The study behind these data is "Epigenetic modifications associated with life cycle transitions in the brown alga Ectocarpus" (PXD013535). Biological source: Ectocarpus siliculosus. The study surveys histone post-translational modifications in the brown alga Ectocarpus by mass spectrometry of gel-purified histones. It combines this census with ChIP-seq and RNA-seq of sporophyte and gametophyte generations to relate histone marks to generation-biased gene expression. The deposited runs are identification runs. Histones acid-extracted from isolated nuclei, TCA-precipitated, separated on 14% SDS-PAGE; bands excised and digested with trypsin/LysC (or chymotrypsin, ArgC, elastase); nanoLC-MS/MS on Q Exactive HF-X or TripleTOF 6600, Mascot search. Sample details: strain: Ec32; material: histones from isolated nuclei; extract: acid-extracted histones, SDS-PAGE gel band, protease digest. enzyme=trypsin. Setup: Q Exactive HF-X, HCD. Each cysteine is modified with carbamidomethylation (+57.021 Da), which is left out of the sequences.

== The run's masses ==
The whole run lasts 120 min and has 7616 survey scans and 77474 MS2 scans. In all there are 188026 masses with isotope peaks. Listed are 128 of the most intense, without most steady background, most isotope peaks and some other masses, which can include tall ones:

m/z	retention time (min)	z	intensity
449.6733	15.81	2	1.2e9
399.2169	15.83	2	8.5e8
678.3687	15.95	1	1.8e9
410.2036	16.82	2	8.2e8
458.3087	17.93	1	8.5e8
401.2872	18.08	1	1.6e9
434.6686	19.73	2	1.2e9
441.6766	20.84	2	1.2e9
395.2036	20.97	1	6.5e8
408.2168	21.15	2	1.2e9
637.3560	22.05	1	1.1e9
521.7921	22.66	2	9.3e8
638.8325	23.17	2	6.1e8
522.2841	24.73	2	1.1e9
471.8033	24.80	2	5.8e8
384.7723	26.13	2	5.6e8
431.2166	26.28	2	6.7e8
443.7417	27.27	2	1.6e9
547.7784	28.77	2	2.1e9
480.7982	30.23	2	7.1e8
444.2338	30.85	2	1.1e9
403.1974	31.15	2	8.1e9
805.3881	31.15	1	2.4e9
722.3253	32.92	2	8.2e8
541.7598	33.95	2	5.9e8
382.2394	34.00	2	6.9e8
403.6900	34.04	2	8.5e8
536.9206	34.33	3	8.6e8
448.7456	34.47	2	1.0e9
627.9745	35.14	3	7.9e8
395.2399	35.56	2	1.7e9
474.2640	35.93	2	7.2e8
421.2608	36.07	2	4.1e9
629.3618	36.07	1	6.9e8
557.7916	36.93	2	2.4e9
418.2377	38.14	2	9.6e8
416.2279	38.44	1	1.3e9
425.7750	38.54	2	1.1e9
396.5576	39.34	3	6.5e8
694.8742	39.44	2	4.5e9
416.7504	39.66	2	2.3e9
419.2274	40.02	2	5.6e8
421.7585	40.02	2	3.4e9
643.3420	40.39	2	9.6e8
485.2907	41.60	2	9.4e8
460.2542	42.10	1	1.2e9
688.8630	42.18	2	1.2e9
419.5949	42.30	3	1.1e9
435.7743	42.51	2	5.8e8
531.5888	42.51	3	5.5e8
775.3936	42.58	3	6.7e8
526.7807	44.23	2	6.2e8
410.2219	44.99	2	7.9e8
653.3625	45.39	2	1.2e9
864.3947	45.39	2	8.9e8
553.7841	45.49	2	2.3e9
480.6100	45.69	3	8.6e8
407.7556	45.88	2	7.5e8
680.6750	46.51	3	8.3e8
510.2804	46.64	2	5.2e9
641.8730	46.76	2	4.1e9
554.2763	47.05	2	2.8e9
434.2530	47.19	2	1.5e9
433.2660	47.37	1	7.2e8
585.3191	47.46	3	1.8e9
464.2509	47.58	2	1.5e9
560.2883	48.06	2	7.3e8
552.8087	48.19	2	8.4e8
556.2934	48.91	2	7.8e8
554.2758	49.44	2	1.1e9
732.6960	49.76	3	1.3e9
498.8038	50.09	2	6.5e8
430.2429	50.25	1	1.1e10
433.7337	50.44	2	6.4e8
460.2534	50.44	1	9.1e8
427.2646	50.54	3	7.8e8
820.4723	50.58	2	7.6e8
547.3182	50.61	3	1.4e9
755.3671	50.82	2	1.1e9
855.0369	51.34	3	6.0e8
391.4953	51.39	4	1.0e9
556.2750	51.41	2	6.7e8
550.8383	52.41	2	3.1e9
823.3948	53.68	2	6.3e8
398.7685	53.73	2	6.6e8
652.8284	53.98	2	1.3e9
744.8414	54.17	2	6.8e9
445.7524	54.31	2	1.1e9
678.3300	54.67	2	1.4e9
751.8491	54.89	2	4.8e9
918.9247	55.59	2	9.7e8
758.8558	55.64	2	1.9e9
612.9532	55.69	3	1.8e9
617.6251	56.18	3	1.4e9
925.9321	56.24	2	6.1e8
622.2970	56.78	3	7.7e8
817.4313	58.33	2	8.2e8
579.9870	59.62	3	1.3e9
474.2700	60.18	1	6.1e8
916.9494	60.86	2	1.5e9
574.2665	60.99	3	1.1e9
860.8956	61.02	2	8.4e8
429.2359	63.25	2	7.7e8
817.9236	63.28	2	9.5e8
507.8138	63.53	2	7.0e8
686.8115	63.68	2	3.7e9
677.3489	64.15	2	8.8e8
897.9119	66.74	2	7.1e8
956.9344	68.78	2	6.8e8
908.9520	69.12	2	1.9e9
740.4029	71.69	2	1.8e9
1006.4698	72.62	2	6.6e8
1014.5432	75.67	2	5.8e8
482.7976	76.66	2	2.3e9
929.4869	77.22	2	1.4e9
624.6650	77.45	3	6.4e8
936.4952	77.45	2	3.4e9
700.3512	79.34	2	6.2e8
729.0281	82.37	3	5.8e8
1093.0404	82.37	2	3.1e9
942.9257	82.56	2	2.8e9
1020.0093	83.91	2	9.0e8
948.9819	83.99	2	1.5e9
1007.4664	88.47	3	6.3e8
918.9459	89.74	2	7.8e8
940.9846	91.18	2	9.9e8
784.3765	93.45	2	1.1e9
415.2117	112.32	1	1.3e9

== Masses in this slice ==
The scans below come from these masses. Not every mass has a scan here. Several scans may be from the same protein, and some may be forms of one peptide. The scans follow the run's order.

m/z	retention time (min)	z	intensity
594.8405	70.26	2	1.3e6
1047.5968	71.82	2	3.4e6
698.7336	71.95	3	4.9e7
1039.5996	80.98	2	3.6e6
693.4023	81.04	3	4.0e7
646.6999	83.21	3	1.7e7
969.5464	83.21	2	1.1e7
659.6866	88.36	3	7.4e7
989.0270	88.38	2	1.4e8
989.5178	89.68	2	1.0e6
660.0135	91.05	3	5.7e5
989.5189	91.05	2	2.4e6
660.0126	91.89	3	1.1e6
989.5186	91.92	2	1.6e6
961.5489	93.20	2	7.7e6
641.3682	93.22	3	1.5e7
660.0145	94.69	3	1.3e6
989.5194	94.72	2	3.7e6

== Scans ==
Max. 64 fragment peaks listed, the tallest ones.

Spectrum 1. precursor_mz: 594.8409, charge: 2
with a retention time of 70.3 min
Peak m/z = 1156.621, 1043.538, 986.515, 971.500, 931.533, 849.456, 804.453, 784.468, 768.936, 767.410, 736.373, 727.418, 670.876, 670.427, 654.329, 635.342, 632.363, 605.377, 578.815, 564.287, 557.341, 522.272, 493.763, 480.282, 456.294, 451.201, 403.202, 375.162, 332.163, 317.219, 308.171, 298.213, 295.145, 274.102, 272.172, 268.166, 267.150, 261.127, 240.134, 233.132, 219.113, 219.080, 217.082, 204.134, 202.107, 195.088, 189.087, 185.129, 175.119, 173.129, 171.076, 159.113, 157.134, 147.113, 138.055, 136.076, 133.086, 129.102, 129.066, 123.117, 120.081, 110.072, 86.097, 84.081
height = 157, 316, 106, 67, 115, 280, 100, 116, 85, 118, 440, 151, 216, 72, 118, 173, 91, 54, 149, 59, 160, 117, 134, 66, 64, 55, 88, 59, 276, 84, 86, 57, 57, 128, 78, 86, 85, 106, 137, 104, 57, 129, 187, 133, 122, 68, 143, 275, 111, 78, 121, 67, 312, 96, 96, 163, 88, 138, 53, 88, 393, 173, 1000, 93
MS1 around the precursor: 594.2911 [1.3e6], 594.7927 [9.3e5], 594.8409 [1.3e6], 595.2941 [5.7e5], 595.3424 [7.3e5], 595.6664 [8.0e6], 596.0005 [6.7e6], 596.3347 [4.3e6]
Assignments:
175.12 y1
272.17 y2
456.29 y4
557.34 y5
670.43 y6
784.47 y7
931.53 y8
240.13 b3-H2O
86.10 L/I immonium
120.08 F immonium
Likeliest peptide: ASVFNLTALPR
Certainty: 95%

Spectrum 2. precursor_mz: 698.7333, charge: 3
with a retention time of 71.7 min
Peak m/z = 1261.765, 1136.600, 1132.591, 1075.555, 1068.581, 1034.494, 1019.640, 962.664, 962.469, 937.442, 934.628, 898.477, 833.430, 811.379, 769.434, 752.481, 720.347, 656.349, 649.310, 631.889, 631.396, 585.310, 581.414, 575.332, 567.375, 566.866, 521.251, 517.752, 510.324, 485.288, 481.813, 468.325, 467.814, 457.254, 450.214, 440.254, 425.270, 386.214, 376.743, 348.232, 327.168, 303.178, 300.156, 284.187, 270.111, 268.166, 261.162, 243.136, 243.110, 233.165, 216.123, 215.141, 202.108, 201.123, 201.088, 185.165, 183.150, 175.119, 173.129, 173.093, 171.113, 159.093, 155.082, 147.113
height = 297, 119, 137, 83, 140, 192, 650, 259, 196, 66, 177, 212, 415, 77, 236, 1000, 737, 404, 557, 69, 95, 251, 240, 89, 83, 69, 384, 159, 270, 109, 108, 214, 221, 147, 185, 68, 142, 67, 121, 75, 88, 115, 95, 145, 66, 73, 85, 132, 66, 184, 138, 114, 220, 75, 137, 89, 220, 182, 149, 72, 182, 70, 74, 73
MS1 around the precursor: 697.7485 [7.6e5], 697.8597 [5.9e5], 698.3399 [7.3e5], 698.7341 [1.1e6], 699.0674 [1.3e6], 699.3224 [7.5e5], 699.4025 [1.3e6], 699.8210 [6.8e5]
Assignments:
175.12 y1
303.18 y2
450.21 y3
521.25 y4
649.31 y5
720.35 y6
833.43 y7
962.47 y8
1075.56 y9
581.41 b5
348.23 b7 2+
752.48 b8
376.74 b8 2+
425.27 b9 2+
481.81 b10 2+
1019.64 b11
510.32 b11 2+
566.87 b12 2+
1261.77 b13
386.21 y3-CH4SO
457.25 y4-CH4SO
585.31 y5-CH4SO
656.35 y6-CH4SO
769.43 y7-CH4SO
898.48 y8-CH4SO
1068.58 y10-CH4SO
155.08 int GP
171.11 int IG
215.14 int LE-CO
243.14 int LE
268.17 int GPI
300.16 int GLE
Likeliest peptide: RLVVIGGGPIGLELAQAM[+15.9949]QR
Certainty: 99%

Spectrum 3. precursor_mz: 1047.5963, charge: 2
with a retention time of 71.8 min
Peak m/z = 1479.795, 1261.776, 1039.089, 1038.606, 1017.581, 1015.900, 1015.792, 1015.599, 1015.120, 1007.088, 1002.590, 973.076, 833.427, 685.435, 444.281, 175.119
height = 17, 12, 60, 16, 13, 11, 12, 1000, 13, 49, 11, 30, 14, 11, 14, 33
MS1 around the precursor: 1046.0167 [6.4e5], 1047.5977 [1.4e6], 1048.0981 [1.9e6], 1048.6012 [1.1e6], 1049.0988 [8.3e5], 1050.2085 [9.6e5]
The same neutral mass as scan 2, at another charge and at about the same time. Recurring here: that scan's b13, y1 and y7.
Assignments:
175.12 y1
833.43 y7
1261.78 b13
1002.59 b11-NH3
1015.60 precursor-CH4SO 2+
1038.61 precursor-H2O 2+
1039.09 precursor-NH3 2+
Likeliest peptide: RLVVIGGGPIGLELAQAM[+15.9949]QR
Certainty: 60%
Other contenders: something unlisted (40%)

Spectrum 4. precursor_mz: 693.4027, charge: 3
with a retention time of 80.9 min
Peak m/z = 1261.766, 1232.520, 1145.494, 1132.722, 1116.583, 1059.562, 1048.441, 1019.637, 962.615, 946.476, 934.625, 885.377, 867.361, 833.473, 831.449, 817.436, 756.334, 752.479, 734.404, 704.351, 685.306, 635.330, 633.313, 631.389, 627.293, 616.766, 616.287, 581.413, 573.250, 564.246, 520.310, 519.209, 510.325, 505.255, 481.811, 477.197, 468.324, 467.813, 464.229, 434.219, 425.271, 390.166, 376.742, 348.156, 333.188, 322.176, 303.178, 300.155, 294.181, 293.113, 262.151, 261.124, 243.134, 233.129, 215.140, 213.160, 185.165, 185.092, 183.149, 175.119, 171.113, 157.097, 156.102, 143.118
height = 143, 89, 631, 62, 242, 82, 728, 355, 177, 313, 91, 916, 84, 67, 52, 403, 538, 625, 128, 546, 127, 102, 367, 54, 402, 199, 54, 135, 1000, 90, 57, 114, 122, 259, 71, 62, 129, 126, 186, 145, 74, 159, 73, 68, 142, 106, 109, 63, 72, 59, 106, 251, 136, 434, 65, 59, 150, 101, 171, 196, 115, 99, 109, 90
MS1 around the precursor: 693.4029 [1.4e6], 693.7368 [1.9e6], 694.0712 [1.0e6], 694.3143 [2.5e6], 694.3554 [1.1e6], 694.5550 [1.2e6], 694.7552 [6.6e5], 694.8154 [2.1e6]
Against scan 2, the neutral mass is about 15.99 Da lighter. Shared peaks include that scan's b8 2+, b9 2+, b10 2+, b11, b11 2+, b13, y1 and y2. Shifted by that mass: that scan's y3 to 434.22, y4 to 505.26, y5 to 633.31, y6 to 704.35, y7 to 817.44.
Assignments:
175.12 y1
303.18 y2
434.22 y3
505.26 y4
633.31 y5
704.35 y6
817.44 y7
946.48 y8
1059.56 y9
1116.58 y10
468.32 b4
581.41 b5
752.48 b8
376.74 b8 2+
425.27 b9 2+
962.62 b10
481.81 b10 2+
1019.64 b11
510.33 b11 2+
1132.72 b12
1261.77 b13
631.39 b13 2+
616.29 y5-NH3
934.63 a10
300.16 int GLE
Likeliest peptide: RLVVIGGGPIGLELAQAMQR
Certainty: 99%

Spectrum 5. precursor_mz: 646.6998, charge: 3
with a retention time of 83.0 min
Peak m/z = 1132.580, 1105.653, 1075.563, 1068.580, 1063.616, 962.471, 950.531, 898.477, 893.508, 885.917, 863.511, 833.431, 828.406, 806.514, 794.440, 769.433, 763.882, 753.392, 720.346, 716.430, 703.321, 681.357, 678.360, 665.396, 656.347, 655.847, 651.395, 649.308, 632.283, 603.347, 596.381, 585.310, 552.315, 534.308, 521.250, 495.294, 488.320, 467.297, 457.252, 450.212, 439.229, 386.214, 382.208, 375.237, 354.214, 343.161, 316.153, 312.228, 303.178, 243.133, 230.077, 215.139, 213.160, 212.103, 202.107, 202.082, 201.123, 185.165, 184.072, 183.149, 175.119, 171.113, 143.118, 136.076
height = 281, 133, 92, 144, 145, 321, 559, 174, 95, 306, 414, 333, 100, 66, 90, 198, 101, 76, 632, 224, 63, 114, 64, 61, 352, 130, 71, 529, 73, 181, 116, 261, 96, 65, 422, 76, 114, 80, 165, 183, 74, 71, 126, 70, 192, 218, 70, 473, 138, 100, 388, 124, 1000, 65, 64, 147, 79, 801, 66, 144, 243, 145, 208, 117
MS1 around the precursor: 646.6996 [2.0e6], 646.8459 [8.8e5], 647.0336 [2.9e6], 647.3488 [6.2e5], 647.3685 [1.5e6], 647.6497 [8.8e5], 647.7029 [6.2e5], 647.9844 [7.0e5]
Compared with scan 2, this peptide measures about 156.10 Da lighter. Shared peaks include scan 2's y2, y3, y4, y5, y6, y7, y8 and y9. Shifted by that mass: scan 2's b8 to 596.38 (b7 here), b13 to 1105.65 (b12 here).
Assignments:
175.12 y1
303.18 y2
450.21 y3
521.25 y4
649.31 y5
720.35 y6
833.43 y7
962.47 y8
1075.56 y9
1132.58 y10
213.16 b2
312.23 b3
596.38 b7
806.51 b9
1105.65 b12
386.21 y3-CH4SO
457.25 y4-CH4SO
585.31 y5-CH4SO
632.28 y5-NH3
656.35 y6-CH4SO
703.32 y6-NH3
769.43 y7-CH4SO
898.48 y8-CH4SO
1068.58 y10-CH4SO
185.17 a2
143.12 int IG-CO
171.11 int IG
212.10 int GGP
215.14 int LE-CO
243.13 int LE
Likeliest peptide: LVVIGGGPIGLELAQAM[+15.9949]QR
Certainty: 99%
Probable co-eluting peptide: NDLSFLDLTVR, charge 2, m/z 646.85; its peaks: b2 230.08, b3 343.16, y3 375.24, y4 488.32, y5 603.35, y6 716.43, y8 950.53, y9 1063.62

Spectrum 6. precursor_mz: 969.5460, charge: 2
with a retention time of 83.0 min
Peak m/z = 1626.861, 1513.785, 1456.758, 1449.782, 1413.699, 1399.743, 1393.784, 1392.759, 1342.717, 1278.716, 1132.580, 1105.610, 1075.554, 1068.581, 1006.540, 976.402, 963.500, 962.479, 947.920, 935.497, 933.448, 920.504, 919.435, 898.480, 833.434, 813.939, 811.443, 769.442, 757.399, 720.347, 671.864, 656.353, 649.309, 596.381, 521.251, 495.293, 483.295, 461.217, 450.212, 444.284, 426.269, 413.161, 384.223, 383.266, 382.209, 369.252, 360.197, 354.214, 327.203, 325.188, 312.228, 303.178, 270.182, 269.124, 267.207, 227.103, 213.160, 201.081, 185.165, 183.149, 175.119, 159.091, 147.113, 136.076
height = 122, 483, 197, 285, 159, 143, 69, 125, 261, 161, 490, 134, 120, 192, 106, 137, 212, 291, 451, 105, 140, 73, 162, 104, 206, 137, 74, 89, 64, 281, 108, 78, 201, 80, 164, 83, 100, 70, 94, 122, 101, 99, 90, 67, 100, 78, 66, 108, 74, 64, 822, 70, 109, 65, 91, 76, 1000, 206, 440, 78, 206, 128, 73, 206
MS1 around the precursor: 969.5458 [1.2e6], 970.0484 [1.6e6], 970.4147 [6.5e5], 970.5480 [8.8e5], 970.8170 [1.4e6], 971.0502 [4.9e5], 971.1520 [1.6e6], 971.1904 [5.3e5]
The same neutral mass as scan 5, at another charge and at about the same time. Shared peaks include scan 5's y3, y4, y5, y6, y7, y8, y9 and y10.
Assignments:
175.12 y1
303.18 y2
450.21 y3
521.25 y4
649.31 y5
720.35 y6
833.43 y7
962.48 y8
1075.55 y9
1132.58 y10
1342.72 y12
671.86 y12 2+
1399.74 y13
1456.76 y14
1513.79 y15
757.40 y15 2+
1626.86 y16
813.94 y16 2+
213.16 b2
312.23 b3
596.38 b7
656.35 y6-CH4SO
898.48 y8-CH4SO
1068.58 y10-CH4SO
1278.72 y12-CH4SO
1392.76 y14-CH4SO
1449.78 y15-CH4SO
185.17 a2
269.12 int GGGP
270.18 int VIG
325.19 int GGPI
327.20 int VIGG
369.25 int VVIG
384.22 int LAQA
Likeliest peptide: LVVIGGGPIGLELAQAM[+15.9949]QR
Certainty: 99%

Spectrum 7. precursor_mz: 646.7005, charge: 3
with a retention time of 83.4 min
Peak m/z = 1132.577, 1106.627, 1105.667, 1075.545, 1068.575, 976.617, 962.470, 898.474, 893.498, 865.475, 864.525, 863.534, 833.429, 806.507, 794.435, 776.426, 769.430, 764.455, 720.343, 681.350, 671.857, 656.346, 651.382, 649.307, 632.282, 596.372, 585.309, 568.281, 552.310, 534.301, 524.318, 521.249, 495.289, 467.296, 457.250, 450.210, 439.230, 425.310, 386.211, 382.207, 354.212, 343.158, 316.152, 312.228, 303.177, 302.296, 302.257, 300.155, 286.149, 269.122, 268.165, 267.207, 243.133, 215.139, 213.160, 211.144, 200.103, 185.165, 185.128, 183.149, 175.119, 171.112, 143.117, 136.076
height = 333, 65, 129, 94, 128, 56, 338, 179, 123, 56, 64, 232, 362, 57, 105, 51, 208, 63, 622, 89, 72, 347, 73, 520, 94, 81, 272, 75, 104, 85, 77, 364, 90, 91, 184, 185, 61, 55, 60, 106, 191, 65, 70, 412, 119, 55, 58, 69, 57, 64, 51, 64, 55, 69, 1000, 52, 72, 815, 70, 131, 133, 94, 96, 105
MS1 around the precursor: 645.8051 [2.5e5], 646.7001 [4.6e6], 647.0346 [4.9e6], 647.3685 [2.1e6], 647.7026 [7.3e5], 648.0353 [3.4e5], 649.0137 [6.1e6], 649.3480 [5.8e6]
Same precursor as scan 5 and at about the same time. Recurring here: that scan's y3, y4, y5, y6, y7, y8, y9 and y10.
Assignments:
175.12 y1
303.18 y2
450.21 y3
521.25 y4
649.31 y5
720.34 y6
833.43 y7
962.47 y8
1075.55 y9
1132.58 y10
671.86 y12 2+
213.16 b2
312.23 b3
425.31 b4
596.37 b7
806.51 b9
863.53 b10
976.62 b11
1105.67 b12
286.15 y2-NH3
386.21 y3-CH4SO
457.25 y4-CH4SO
585.31 y5-CH4SO
632.28 y5-NH3
656.35 y6-CH4SO
769.43 y7-CH4SO
898.47 y8-CH4SO
1068.58 y10-CH4SO
185.17 a2
143.12 int IG-CO
171.11 int IG
183.15 int PI-CO
185.13 int LA
200.10 int AQ
211.14 int PI
215.14 int LE-CO
243.13 int LE
268.17 int GPI
269.12 int GGGP
300.16 int GLE
Likeliest peptide: LVVIGGGPIGLELAQAM[+15.9949]QR
Certainty: 99%

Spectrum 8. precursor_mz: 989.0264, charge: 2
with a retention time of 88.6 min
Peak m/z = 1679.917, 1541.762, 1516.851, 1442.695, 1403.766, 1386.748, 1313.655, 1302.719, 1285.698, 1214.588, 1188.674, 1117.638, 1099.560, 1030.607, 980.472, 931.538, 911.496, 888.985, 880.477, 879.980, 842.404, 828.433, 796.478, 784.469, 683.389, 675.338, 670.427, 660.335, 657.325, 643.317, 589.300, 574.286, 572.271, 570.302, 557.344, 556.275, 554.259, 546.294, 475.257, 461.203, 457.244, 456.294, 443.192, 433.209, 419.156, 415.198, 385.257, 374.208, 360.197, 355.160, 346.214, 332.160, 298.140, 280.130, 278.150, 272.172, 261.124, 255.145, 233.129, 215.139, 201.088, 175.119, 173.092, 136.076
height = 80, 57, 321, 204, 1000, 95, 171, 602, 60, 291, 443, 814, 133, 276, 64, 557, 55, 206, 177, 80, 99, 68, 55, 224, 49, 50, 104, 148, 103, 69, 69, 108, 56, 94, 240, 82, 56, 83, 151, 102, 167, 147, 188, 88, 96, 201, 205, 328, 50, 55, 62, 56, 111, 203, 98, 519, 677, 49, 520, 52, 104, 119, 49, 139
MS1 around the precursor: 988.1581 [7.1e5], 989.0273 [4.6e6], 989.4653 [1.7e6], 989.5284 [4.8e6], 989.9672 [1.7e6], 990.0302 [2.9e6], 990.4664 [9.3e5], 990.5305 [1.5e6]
Relative to scan 1, this peptide measures about 788.37 Da heavier. The peaks in common include that scan's y1, y2, y4, y5, y6, y7 and y8.
Assignments:
175.12 y1
272.17 y2
385.26 y3
456.29 y4
557.34 y5
670.43 y6
784.47 y7
931.54 y8
1030.61 y9
1117.64 y10
1188.67 y11
1302.72 y12
1403.77 y13
1516.85 y14
1679.92 y15
888.99 y16 2+
201.09 b2
298.14 b3
461.20 b4
574.29 b5
675.34 b6
255.15 y2-NH3
1285.70 y12-NH3
1386.75 y13-NH3
879.98 y16-H2O 2+
880.48 y16-NH3 2+
280.13 b3-H2O
443.19 b4-H2O
556.28 b5-H2O
657.33 b6-H2O
842.40 b8-H2O
173.09 a2
433.21 a4
546.29 a5
215.14 int LT
233.13 int PY-CO
261.12 int PY
332.16 int APY
374.21 int PYL
475.26 int PYLT
589.30 int PYLTN
660.34 int PYLTNA
136.08 Y immonium
Likeliest peptide: EAPYLTNASVFNLTALPR
Certainty: 99%

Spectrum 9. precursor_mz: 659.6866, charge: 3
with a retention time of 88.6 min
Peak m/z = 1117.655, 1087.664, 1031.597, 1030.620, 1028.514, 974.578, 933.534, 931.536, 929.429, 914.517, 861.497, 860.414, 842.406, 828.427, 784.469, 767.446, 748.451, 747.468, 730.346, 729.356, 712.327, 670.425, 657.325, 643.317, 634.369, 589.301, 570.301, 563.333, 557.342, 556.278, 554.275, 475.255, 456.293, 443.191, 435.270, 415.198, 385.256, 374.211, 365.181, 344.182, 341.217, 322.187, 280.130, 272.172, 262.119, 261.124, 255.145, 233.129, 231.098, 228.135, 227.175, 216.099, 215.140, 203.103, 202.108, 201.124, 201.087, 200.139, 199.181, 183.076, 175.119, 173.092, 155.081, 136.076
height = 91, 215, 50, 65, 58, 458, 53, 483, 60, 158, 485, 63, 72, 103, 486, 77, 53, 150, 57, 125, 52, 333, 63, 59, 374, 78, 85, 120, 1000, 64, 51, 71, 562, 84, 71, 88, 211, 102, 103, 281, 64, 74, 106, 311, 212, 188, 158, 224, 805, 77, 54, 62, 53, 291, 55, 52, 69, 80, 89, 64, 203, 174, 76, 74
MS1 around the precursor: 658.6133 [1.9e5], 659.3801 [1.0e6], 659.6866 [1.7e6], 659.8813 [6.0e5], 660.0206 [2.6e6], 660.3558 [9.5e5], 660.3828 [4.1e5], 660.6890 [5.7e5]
The same neutral mass as scan 8, in a different charge state and at about the same time. The peaks in common include scan 8's y1, y2, y3, y4, y5, y6, y7 and y8.
Assignments:
175.12 y1
272.17 y2
385.26 y3
456.29 y4
557.34 y5
670.43 y6
784.47 y7
931.54 y8
201.09 b2
860.41 b8
255.15 y2-NH3
767.45 y7-NH3
914.52 y8-NH3
183.08 b2-H2O
280.13 b3-H2O
443.19 b4-H2O
556.28 b5-H2O
657.33 b6-H2O
842.41 b8-H2O
929.43 b9-H2O
1028.51 b10-H2O
173.09 a2
200.14 int NL-CO
215.14 int LT
216.10 int TN
228.14 int NL
233.13 int PY-CO
261.12 int PY
262.12 int FN
374.21 int PYL
475.26 int PYLT
589.30 int PYLTN
136.08 Y immonium
Likeliest peptide: EAPYLTNASVFNLTALPR
Certainty: 99%
Probable co-eluting peptide: TEILNLAQIFR, charge 2, m/z 659.38; its peaks: b2 231.10, y2 322.19, b3 344.18, y3 435.27, y4 563.33, y5 634.37, y7 861.50, y8 974.58, y9 1087.66

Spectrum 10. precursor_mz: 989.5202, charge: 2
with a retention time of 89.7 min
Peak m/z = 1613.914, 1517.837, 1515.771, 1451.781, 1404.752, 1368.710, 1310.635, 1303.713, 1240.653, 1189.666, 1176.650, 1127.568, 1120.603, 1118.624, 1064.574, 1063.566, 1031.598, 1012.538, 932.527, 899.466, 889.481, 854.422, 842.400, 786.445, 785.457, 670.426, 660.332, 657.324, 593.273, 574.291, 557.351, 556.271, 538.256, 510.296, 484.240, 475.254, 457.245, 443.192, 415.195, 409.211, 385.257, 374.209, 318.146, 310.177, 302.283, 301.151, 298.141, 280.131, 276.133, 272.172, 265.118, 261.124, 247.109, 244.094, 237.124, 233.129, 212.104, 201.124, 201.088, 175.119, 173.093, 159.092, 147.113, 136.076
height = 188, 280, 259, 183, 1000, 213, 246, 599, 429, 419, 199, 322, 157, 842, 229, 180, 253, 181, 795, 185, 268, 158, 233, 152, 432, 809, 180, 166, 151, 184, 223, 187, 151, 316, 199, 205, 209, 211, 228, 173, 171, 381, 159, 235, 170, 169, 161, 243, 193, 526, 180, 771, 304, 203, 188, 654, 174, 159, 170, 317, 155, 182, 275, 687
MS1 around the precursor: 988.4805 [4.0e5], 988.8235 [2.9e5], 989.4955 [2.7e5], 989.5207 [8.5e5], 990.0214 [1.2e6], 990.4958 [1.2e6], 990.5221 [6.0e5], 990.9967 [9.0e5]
Against scan 8, the neutral mass is about 0.99 Da heavier. Recurring here: that scan's b2, b3, b5, y1, y2, y3 and y6. Moved by the same mass: that scan's y7 to 785.46, y8 to 932.53, y9 to 1031.60, y10 to 1118.62, y11 to 1189.67.
Assignments:
175.12 y1
272.17 y2
385.26 y3
670.43 y6
785.46 y7
932.53 y8
1031.60 y9
1118.62 y10
1189.67 y11
1303.71 y12
1404.75 y13
1517.84 y14
889.48 y16 2+
201.09 b2
298.14 b3
574.29 b5
280.13 b3-H2O
443.19 b4-H2O
657.32 b6-H2O
842.40 b8-H2O
173.09 a2
233.13 int PY-CO
261.12 int PY
374.21 int PYL
475.25 int PYLT
136.08 Y immonium
Likeliest peptide: EAPYLTNASVFN[+0.9840]LTALPR
Certainty: 99%

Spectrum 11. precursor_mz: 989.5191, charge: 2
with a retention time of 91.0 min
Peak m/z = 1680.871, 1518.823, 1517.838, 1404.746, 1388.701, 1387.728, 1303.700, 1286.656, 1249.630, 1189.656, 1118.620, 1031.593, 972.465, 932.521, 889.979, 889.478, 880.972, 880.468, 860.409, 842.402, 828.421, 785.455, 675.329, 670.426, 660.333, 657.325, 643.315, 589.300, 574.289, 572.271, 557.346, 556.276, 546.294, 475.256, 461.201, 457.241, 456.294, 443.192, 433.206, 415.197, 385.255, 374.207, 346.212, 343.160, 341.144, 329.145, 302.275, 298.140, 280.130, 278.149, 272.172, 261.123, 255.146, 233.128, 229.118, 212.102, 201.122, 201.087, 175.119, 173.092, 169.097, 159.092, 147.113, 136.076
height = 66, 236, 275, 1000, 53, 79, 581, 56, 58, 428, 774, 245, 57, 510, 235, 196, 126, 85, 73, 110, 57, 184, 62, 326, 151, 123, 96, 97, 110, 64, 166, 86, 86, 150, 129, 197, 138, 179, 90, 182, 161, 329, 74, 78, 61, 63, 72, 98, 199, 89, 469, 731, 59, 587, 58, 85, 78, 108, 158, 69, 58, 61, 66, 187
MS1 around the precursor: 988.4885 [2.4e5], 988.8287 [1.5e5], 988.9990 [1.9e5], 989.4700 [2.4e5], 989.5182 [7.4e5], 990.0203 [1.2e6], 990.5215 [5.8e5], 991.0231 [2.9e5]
The same precursor as scan 10. Shared peaks include scan 10's y8, y9, y10, y11, y12, y13, y14 and y16 2+.
Assignments:
175.12 y1
272.17 y2
385.26 y3
456.29 y4
557.35 y5
670.43 y6
785.46 y7
932.52 y8
1031.59 y9
1118.62 y10
1189.66 y11
1303.70 y12
1404.75 y13
1517.84 y14
889.48 y16 2+
201.09 b2
298.14 b3
461.20 b4
574.29 b5
675.33 b6
860.41 b8
255.15 y2-NH3
1387.73 y13-NH3
880.47 y16-H2O 2+
880.97 y16-NH3 2+
280.13 b3-H2O
443.19 b4-H2O
556.28 b5-H2O
657.33 b6-H2O
842.40 b8-H2O
173.09 a2
433.21 a4
546.29 a5
169.10 int AP
201.12 int N[+0.9840]L-CO
229.12 int N[+0.9840]L
233.13 int PY-CO
261.12 int PY
374.21 int PYL
475.26 int PYLT
589.30 int PYLTN
660.33 int PYLTNA
136.08 Y immonium
889.98 y16 2+ iso1
Likeliest peptide: EAPYLTNASVFN[+0.9840]LTALPR
Certainty: 99%

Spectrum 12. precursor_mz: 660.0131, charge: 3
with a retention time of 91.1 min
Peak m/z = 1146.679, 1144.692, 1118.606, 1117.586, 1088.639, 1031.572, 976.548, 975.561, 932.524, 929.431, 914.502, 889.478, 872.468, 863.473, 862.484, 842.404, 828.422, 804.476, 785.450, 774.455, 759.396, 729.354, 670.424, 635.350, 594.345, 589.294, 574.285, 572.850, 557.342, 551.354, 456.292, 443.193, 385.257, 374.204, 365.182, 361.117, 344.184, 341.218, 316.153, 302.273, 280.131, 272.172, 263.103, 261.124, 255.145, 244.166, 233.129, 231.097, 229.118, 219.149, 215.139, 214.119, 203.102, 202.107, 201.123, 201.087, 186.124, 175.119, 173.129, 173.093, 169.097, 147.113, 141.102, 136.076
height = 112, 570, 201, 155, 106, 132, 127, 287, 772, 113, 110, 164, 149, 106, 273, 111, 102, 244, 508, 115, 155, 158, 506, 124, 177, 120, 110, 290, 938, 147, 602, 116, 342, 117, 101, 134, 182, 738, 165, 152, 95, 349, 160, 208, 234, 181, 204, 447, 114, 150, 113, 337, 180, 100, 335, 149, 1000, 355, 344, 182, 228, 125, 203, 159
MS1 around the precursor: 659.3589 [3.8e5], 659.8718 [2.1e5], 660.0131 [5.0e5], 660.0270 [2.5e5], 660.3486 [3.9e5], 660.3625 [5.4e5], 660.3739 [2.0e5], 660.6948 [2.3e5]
Same neutral mass as scan 11, in a different charge state and at about the same time. Shared peaks include scan 11's y2, y3, y4, y5, y6, y7, y8 and y16 2+.
Assignments:
175.12 y1
272.17 y2
385.26 y3
456.29 y4
557.34 y5
670.42 y6
785.45 y7
932.52 y8
889.48 y16 2+
201.09 b2
574.29 b5
255.15 y2-NH3
914.50 y8-H2O
280.13 b3-H2O
443.19 b4-H2O
842.40 b8-H2O
929.43 b9-H2O
173.09 a2
374.20 int PYL
589.29 int PYLTN
136.08 Y immonium
Likeliest peptide: EAPYLTNASVFN[+0.9840]LTALPR
Certainty: 99%

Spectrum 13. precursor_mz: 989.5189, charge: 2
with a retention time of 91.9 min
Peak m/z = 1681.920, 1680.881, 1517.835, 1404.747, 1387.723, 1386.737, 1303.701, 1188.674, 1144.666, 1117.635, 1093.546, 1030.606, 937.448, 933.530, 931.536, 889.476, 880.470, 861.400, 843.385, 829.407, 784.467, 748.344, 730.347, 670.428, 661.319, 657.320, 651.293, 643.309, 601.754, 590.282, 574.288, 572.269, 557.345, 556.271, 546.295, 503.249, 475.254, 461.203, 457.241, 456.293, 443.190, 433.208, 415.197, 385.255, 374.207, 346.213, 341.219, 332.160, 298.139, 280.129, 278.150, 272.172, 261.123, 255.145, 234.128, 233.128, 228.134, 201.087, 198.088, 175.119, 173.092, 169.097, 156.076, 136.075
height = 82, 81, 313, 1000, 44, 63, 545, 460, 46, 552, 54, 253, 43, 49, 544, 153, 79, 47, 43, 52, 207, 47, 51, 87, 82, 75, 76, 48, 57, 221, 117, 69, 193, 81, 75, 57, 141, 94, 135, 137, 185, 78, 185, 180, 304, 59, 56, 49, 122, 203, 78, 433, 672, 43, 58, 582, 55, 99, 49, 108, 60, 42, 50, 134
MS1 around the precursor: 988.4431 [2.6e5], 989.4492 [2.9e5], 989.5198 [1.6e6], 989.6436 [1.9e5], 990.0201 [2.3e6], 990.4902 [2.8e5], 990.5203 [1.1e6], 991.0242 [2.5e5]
Same precursor as scan 11. A modification may sit on another residue here, which would move the fragments between the two sites. Shared peaks include that scan's y3, y4, y5, y6, y12, y13, y14 and y16 2+.
Assignments:
175.12 y1
272.17 y2
385.26 y3
456.29 y4
557.35 y5
670.43 y6
784.47 y7
931.54 y8
1030.61 y9
1117.64 y10
1188.67 y11
1303.70 y12
1404.75 y13
1517.84 y14
1680.88 y15
889.48 y16 2+
201.09 b2
298.14 b3
461.20 b4
574.29 b5
861.40 b8
255.15 y2-NH3
1386.74 y13-H2O
1387.72 y13-NH3
880.47 y16-H2O 2+
280.13 b3-H2O
443.19 b4-H2O
556.27 b5-H2O
657.32 b6-H2O
843.39 b8-H2O
173.09 a2
433.21 a4
546.30 a5
169.10 int AP
228.13 int NL
233.13 int PY-CO
261.12 int PY
332.16 int APY
374.21 int PYL
475.25 int PYLT
590.28 int PYLTN[+0.9840]
661.32 int PYLTN[+0.9840]A
136.08 Y immonium
Likeliest peptide: EAPYLTN[+0.9840]ASVFNLTALPR
Certainty: 99%

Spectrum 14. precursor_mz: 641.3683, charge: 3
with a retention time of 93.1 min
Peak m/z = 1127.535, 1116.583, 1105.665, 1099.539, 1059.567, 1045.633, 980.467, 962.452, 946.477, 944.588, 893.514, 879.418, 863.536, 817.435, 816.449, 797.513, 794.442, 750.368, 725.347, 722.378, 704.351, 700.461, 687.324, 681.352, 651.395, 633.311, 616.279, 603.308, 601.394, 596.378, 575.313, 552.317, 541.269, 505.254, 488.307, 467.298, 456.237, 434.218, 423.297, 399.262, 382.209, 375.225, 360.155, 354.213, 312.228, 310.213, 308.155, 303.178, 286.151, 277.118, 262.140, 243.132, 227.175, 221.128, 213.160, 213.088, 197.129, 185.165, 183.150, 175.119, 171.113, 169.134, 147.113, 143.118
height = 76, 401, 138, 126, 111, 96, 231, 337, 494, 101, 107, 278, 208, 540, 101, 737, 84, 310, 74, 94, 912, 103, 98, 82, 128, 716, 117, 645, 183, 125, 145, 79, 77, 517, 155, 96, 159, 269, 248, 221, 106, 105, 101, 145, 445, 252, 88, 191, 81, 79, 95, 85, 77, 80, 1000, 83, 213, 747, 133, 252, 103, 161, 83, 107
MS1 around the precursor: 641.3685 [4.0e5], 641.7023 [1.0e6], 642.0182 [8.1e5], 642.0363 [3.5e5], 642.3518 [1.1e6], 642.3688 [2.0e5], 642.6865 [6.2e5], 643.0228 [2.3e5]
Against scan 6, this peptide measures about 15.99 Da lighter. Recurring here: scan 6's b2, b3, b7, y1 and y2. Shifted by that mass: scan 6's y3 to 434.22, y4 to 505.25, y5 to 633.31, y6 to 704.35, y7 to 817.44.
Assignments:
175.12 y1
303.18 y2
434.22 y3
505.25 y4
633.31 y5
704.35 y6
817.44 y7
946.48 y8
1059.57 y9
1116.58 y10
213.16 b2
312.23 b3
596.38 b7
863.54 b10
1105.67 b12
286.15 y2-NH3
687.32 y6-NH3
185.17 a2
143.12 int IG-CO
171.11 int IG
243.13 int LE
Likeliest peptide: LVVIGGGPIGLELAQAMQR
Certainty: 99%
Probable co-eluting peptide: RMPAFFETFPVILIDK, charge 3, m/z 642.02; its peaks: y1 147.11, y2 262.14, y3 375.23, b4 456.24, y4 488.31, y5 601.39, b5 603.31, y6 700.46, y7 797.51, b7 879.42, y8 944.59, b8 980.47, y9 1045.63, b9 1127.54

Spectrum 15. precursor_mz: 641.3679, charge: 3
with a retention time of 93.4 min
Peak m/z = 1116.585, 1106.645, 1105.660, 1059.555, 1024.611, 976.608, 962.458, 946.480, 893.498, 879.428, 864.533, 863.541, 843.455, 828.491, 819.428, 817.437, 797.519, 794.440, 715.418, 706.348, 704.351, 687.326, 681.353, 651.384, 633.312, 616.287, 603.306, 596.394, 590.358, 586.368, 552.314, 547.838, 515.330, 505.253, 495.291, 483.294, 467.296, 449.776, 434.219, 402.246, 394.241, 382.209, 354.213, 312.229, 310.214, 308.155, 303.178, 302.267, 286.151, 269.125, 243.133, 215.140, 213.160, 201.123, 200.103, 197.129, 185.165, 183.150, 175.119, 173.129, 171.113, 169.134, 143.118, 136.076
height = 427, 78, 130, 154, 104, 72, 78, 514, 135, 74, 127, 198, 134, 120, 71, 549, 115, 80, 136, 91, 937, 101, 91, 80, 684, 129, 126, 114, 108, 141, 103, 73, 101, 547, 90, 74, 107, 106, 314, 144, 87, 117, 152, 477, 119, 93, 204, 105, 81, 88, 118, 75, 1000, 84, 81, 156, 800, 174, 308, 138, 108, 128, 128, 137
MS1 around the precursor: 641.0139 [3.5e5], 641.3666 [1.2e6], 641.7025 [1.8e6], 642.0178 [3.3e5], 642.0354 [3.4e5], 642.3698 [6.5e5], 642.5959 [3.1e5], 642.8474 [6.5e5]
Same precursor as scan 14 and at about the same time. The peaks in common include scan 14's y3, y4, y5, y6, y7, y8, y9 and y10.
Assignments:
175.12 y1
303.18 y2
434.22 y3
505.25 y4
633.31 y5
704.35 y6
817.44 y7
946.48 y8
1059.56 y9
1116.59 y10
213.16 b2
312.23 b3
863.54 b10
1105.66 b12
286.15 y2-NH3
616.29 y5-NH3
687.33 y6-NH3
185.17 a2
143.12 int IG-CO
171.11 int IG
200.10 int AQ
215.14 int LE-CO
243.13 int LE
269.13 int GGGP
Likeliest peptide: LVVIGGGPIGLELAQAMQR
Certainty: 99%

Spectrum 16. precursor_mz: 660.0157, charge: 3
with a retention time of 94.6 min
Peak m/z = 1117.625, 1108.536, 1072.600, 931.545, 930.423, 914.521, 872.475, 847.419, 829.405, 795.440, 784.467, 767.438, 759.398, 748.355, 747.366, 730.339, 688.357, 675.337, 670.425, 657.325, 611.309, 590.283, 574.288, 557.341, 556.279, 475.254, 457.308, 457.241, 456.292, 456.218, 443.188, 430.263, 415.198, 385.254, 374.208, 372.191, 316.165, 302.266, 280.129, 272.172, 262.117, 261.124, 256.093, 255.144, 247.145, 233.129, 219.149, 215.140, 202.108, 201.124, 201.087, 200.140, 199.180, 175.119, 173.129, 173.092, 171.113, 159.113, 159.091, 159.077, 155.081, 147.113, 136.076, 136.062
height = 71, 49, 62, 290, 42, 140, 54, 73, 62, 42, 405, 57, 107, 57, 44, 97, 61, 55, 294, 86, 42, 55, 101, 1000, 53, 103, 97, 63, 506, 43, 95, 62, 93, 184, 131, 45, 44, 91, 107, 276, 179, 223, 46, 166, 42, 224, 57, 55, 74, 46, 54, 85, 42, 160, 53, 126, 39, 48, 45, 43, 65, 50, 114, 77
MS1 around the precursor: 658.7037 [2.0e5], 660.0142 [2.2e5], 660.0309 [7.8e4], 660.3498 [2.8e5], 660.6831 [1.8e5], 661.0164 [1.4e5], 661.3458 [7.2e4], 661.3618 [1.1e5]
The same neutral mass as scan 10, in a different charge state, but 5 min later. A modification may sit on another residue here, which would move the fragments between the two sites. The peaks in common include that scan's b2, b5, y1, y2, y3 and y6.
Assignments:
175.12 y1
272.17 y2
385.25 y3
456.29 y4
557.34 y5
670.43 y6
784.47 y7
931.55 y8
201.09 b2
574.29 b5
675.34 b6
255.14 y2-NH3
767.44 y7-NH3
280.13 b3-H2O
443.19 b4-H2O
556.28 b5-H2O
657.33 b6-H2O
930.42 b9-H2O
173.09 a2
159.08 int AS
215.14 int LT
219.15 int VF-CO
233.13 int PY-CO
247.15 int VF
261.12 int PY
262.12 int FN
374.21 int PYL
475.25 int PYLT
590.28 int PYLTN[+0.9840]
136.08 Y immonium
Likeliest peptide: EAPYLTN[+0.9840]ASVFNLTALPR
Certainty: 95%

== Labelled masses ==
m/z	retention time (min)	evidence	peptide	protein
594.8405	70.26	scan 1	ASVFNLTALPR	Mercuric reductase A (D7G9I3)
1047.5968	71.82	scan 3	RLVVIGGGPIGLELAQAM[+15.9949]QR (uncertain)	Mercuric reductase A (D7G9I3), if the peptide is right
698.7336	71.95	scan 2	RLVVIGGGPIGLELAQAM[+15.9949]QR	Mercuric reductase A (D7G9I3)
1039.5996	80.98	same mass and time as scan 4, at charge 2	RLVVIGGGPIGLELAQAMQR	Mercuric reductase A (D7G9I3)
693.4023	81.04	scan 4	RLVVIGGGPIGLELAQAMQR	Mercuric reductase A (D7G9I3)
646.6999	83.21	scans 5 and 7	LVVIGGGPIGLELAQAM[+15.9949]QR	Mercuric reductase A (D7G9I3)
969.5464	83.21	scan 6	LVVIGGGPIGLELAQAM[+15.9949]QR	Mercuric reductase A (D7G9I3)
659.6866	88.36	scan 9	EAPYLTNASVFNLTALPR	Mercuric reductase A (D7G9I3)
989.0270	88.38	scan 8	EAPYLTNASVFNLTALPR	Mercuric reductase A (D7G9I3)
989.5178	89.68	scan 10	EAPYLTNASVFN[+0.9840]LTALPR	Mercuric reductase A (D7G9I3)
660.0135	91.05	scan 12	EAPYLTNASVFN[+0.9840]LTALPR	Mercuric reductase A (D7G9I3)
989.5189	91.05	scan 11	EAPYLTNASVFN[+0.9840]LTALPR	Mercuric reductase A (D7G9I3)
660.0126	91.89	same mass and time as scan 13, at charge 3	EAPYLTN[+0.9840]ASVFNLTALPR	Mercuric reductase A (D7G9I3)
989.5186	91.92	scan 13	EAPYLTN[+0.9840]ASVFNLTALPR	Mercuric reductase A (D7G9I3)
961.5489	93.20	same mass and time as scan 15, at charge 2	LVVIGGGPIGLELAQAMQR	Mercuric reductase A (D7G9I3)
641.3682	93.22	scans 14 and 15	LVVIGGGPIGLELAQAMQR	Mercuric reductase A (D7G9I3)
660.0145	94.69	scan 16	EAPYLTN[+0.9840]ASVFNLTALPR	Mercuric reductase A (D7G9I3)
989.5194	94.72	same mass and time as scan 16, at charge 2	EAPYLTN[+0.9840]ASVFNLTALPR	Mercuric reductase A (D7G9I3)

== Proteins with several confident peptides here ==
- Scans 1, 2, 4, 5, 6, 7, 8, 9, 10, 11, 12, 13, 14, 15 and 16: 4 peptides of Mercuric reductase A (Esi_0098_0083, D7G9I3). These scans cover residues 70-107 of its 399 residues. Scan 3 may belong here too.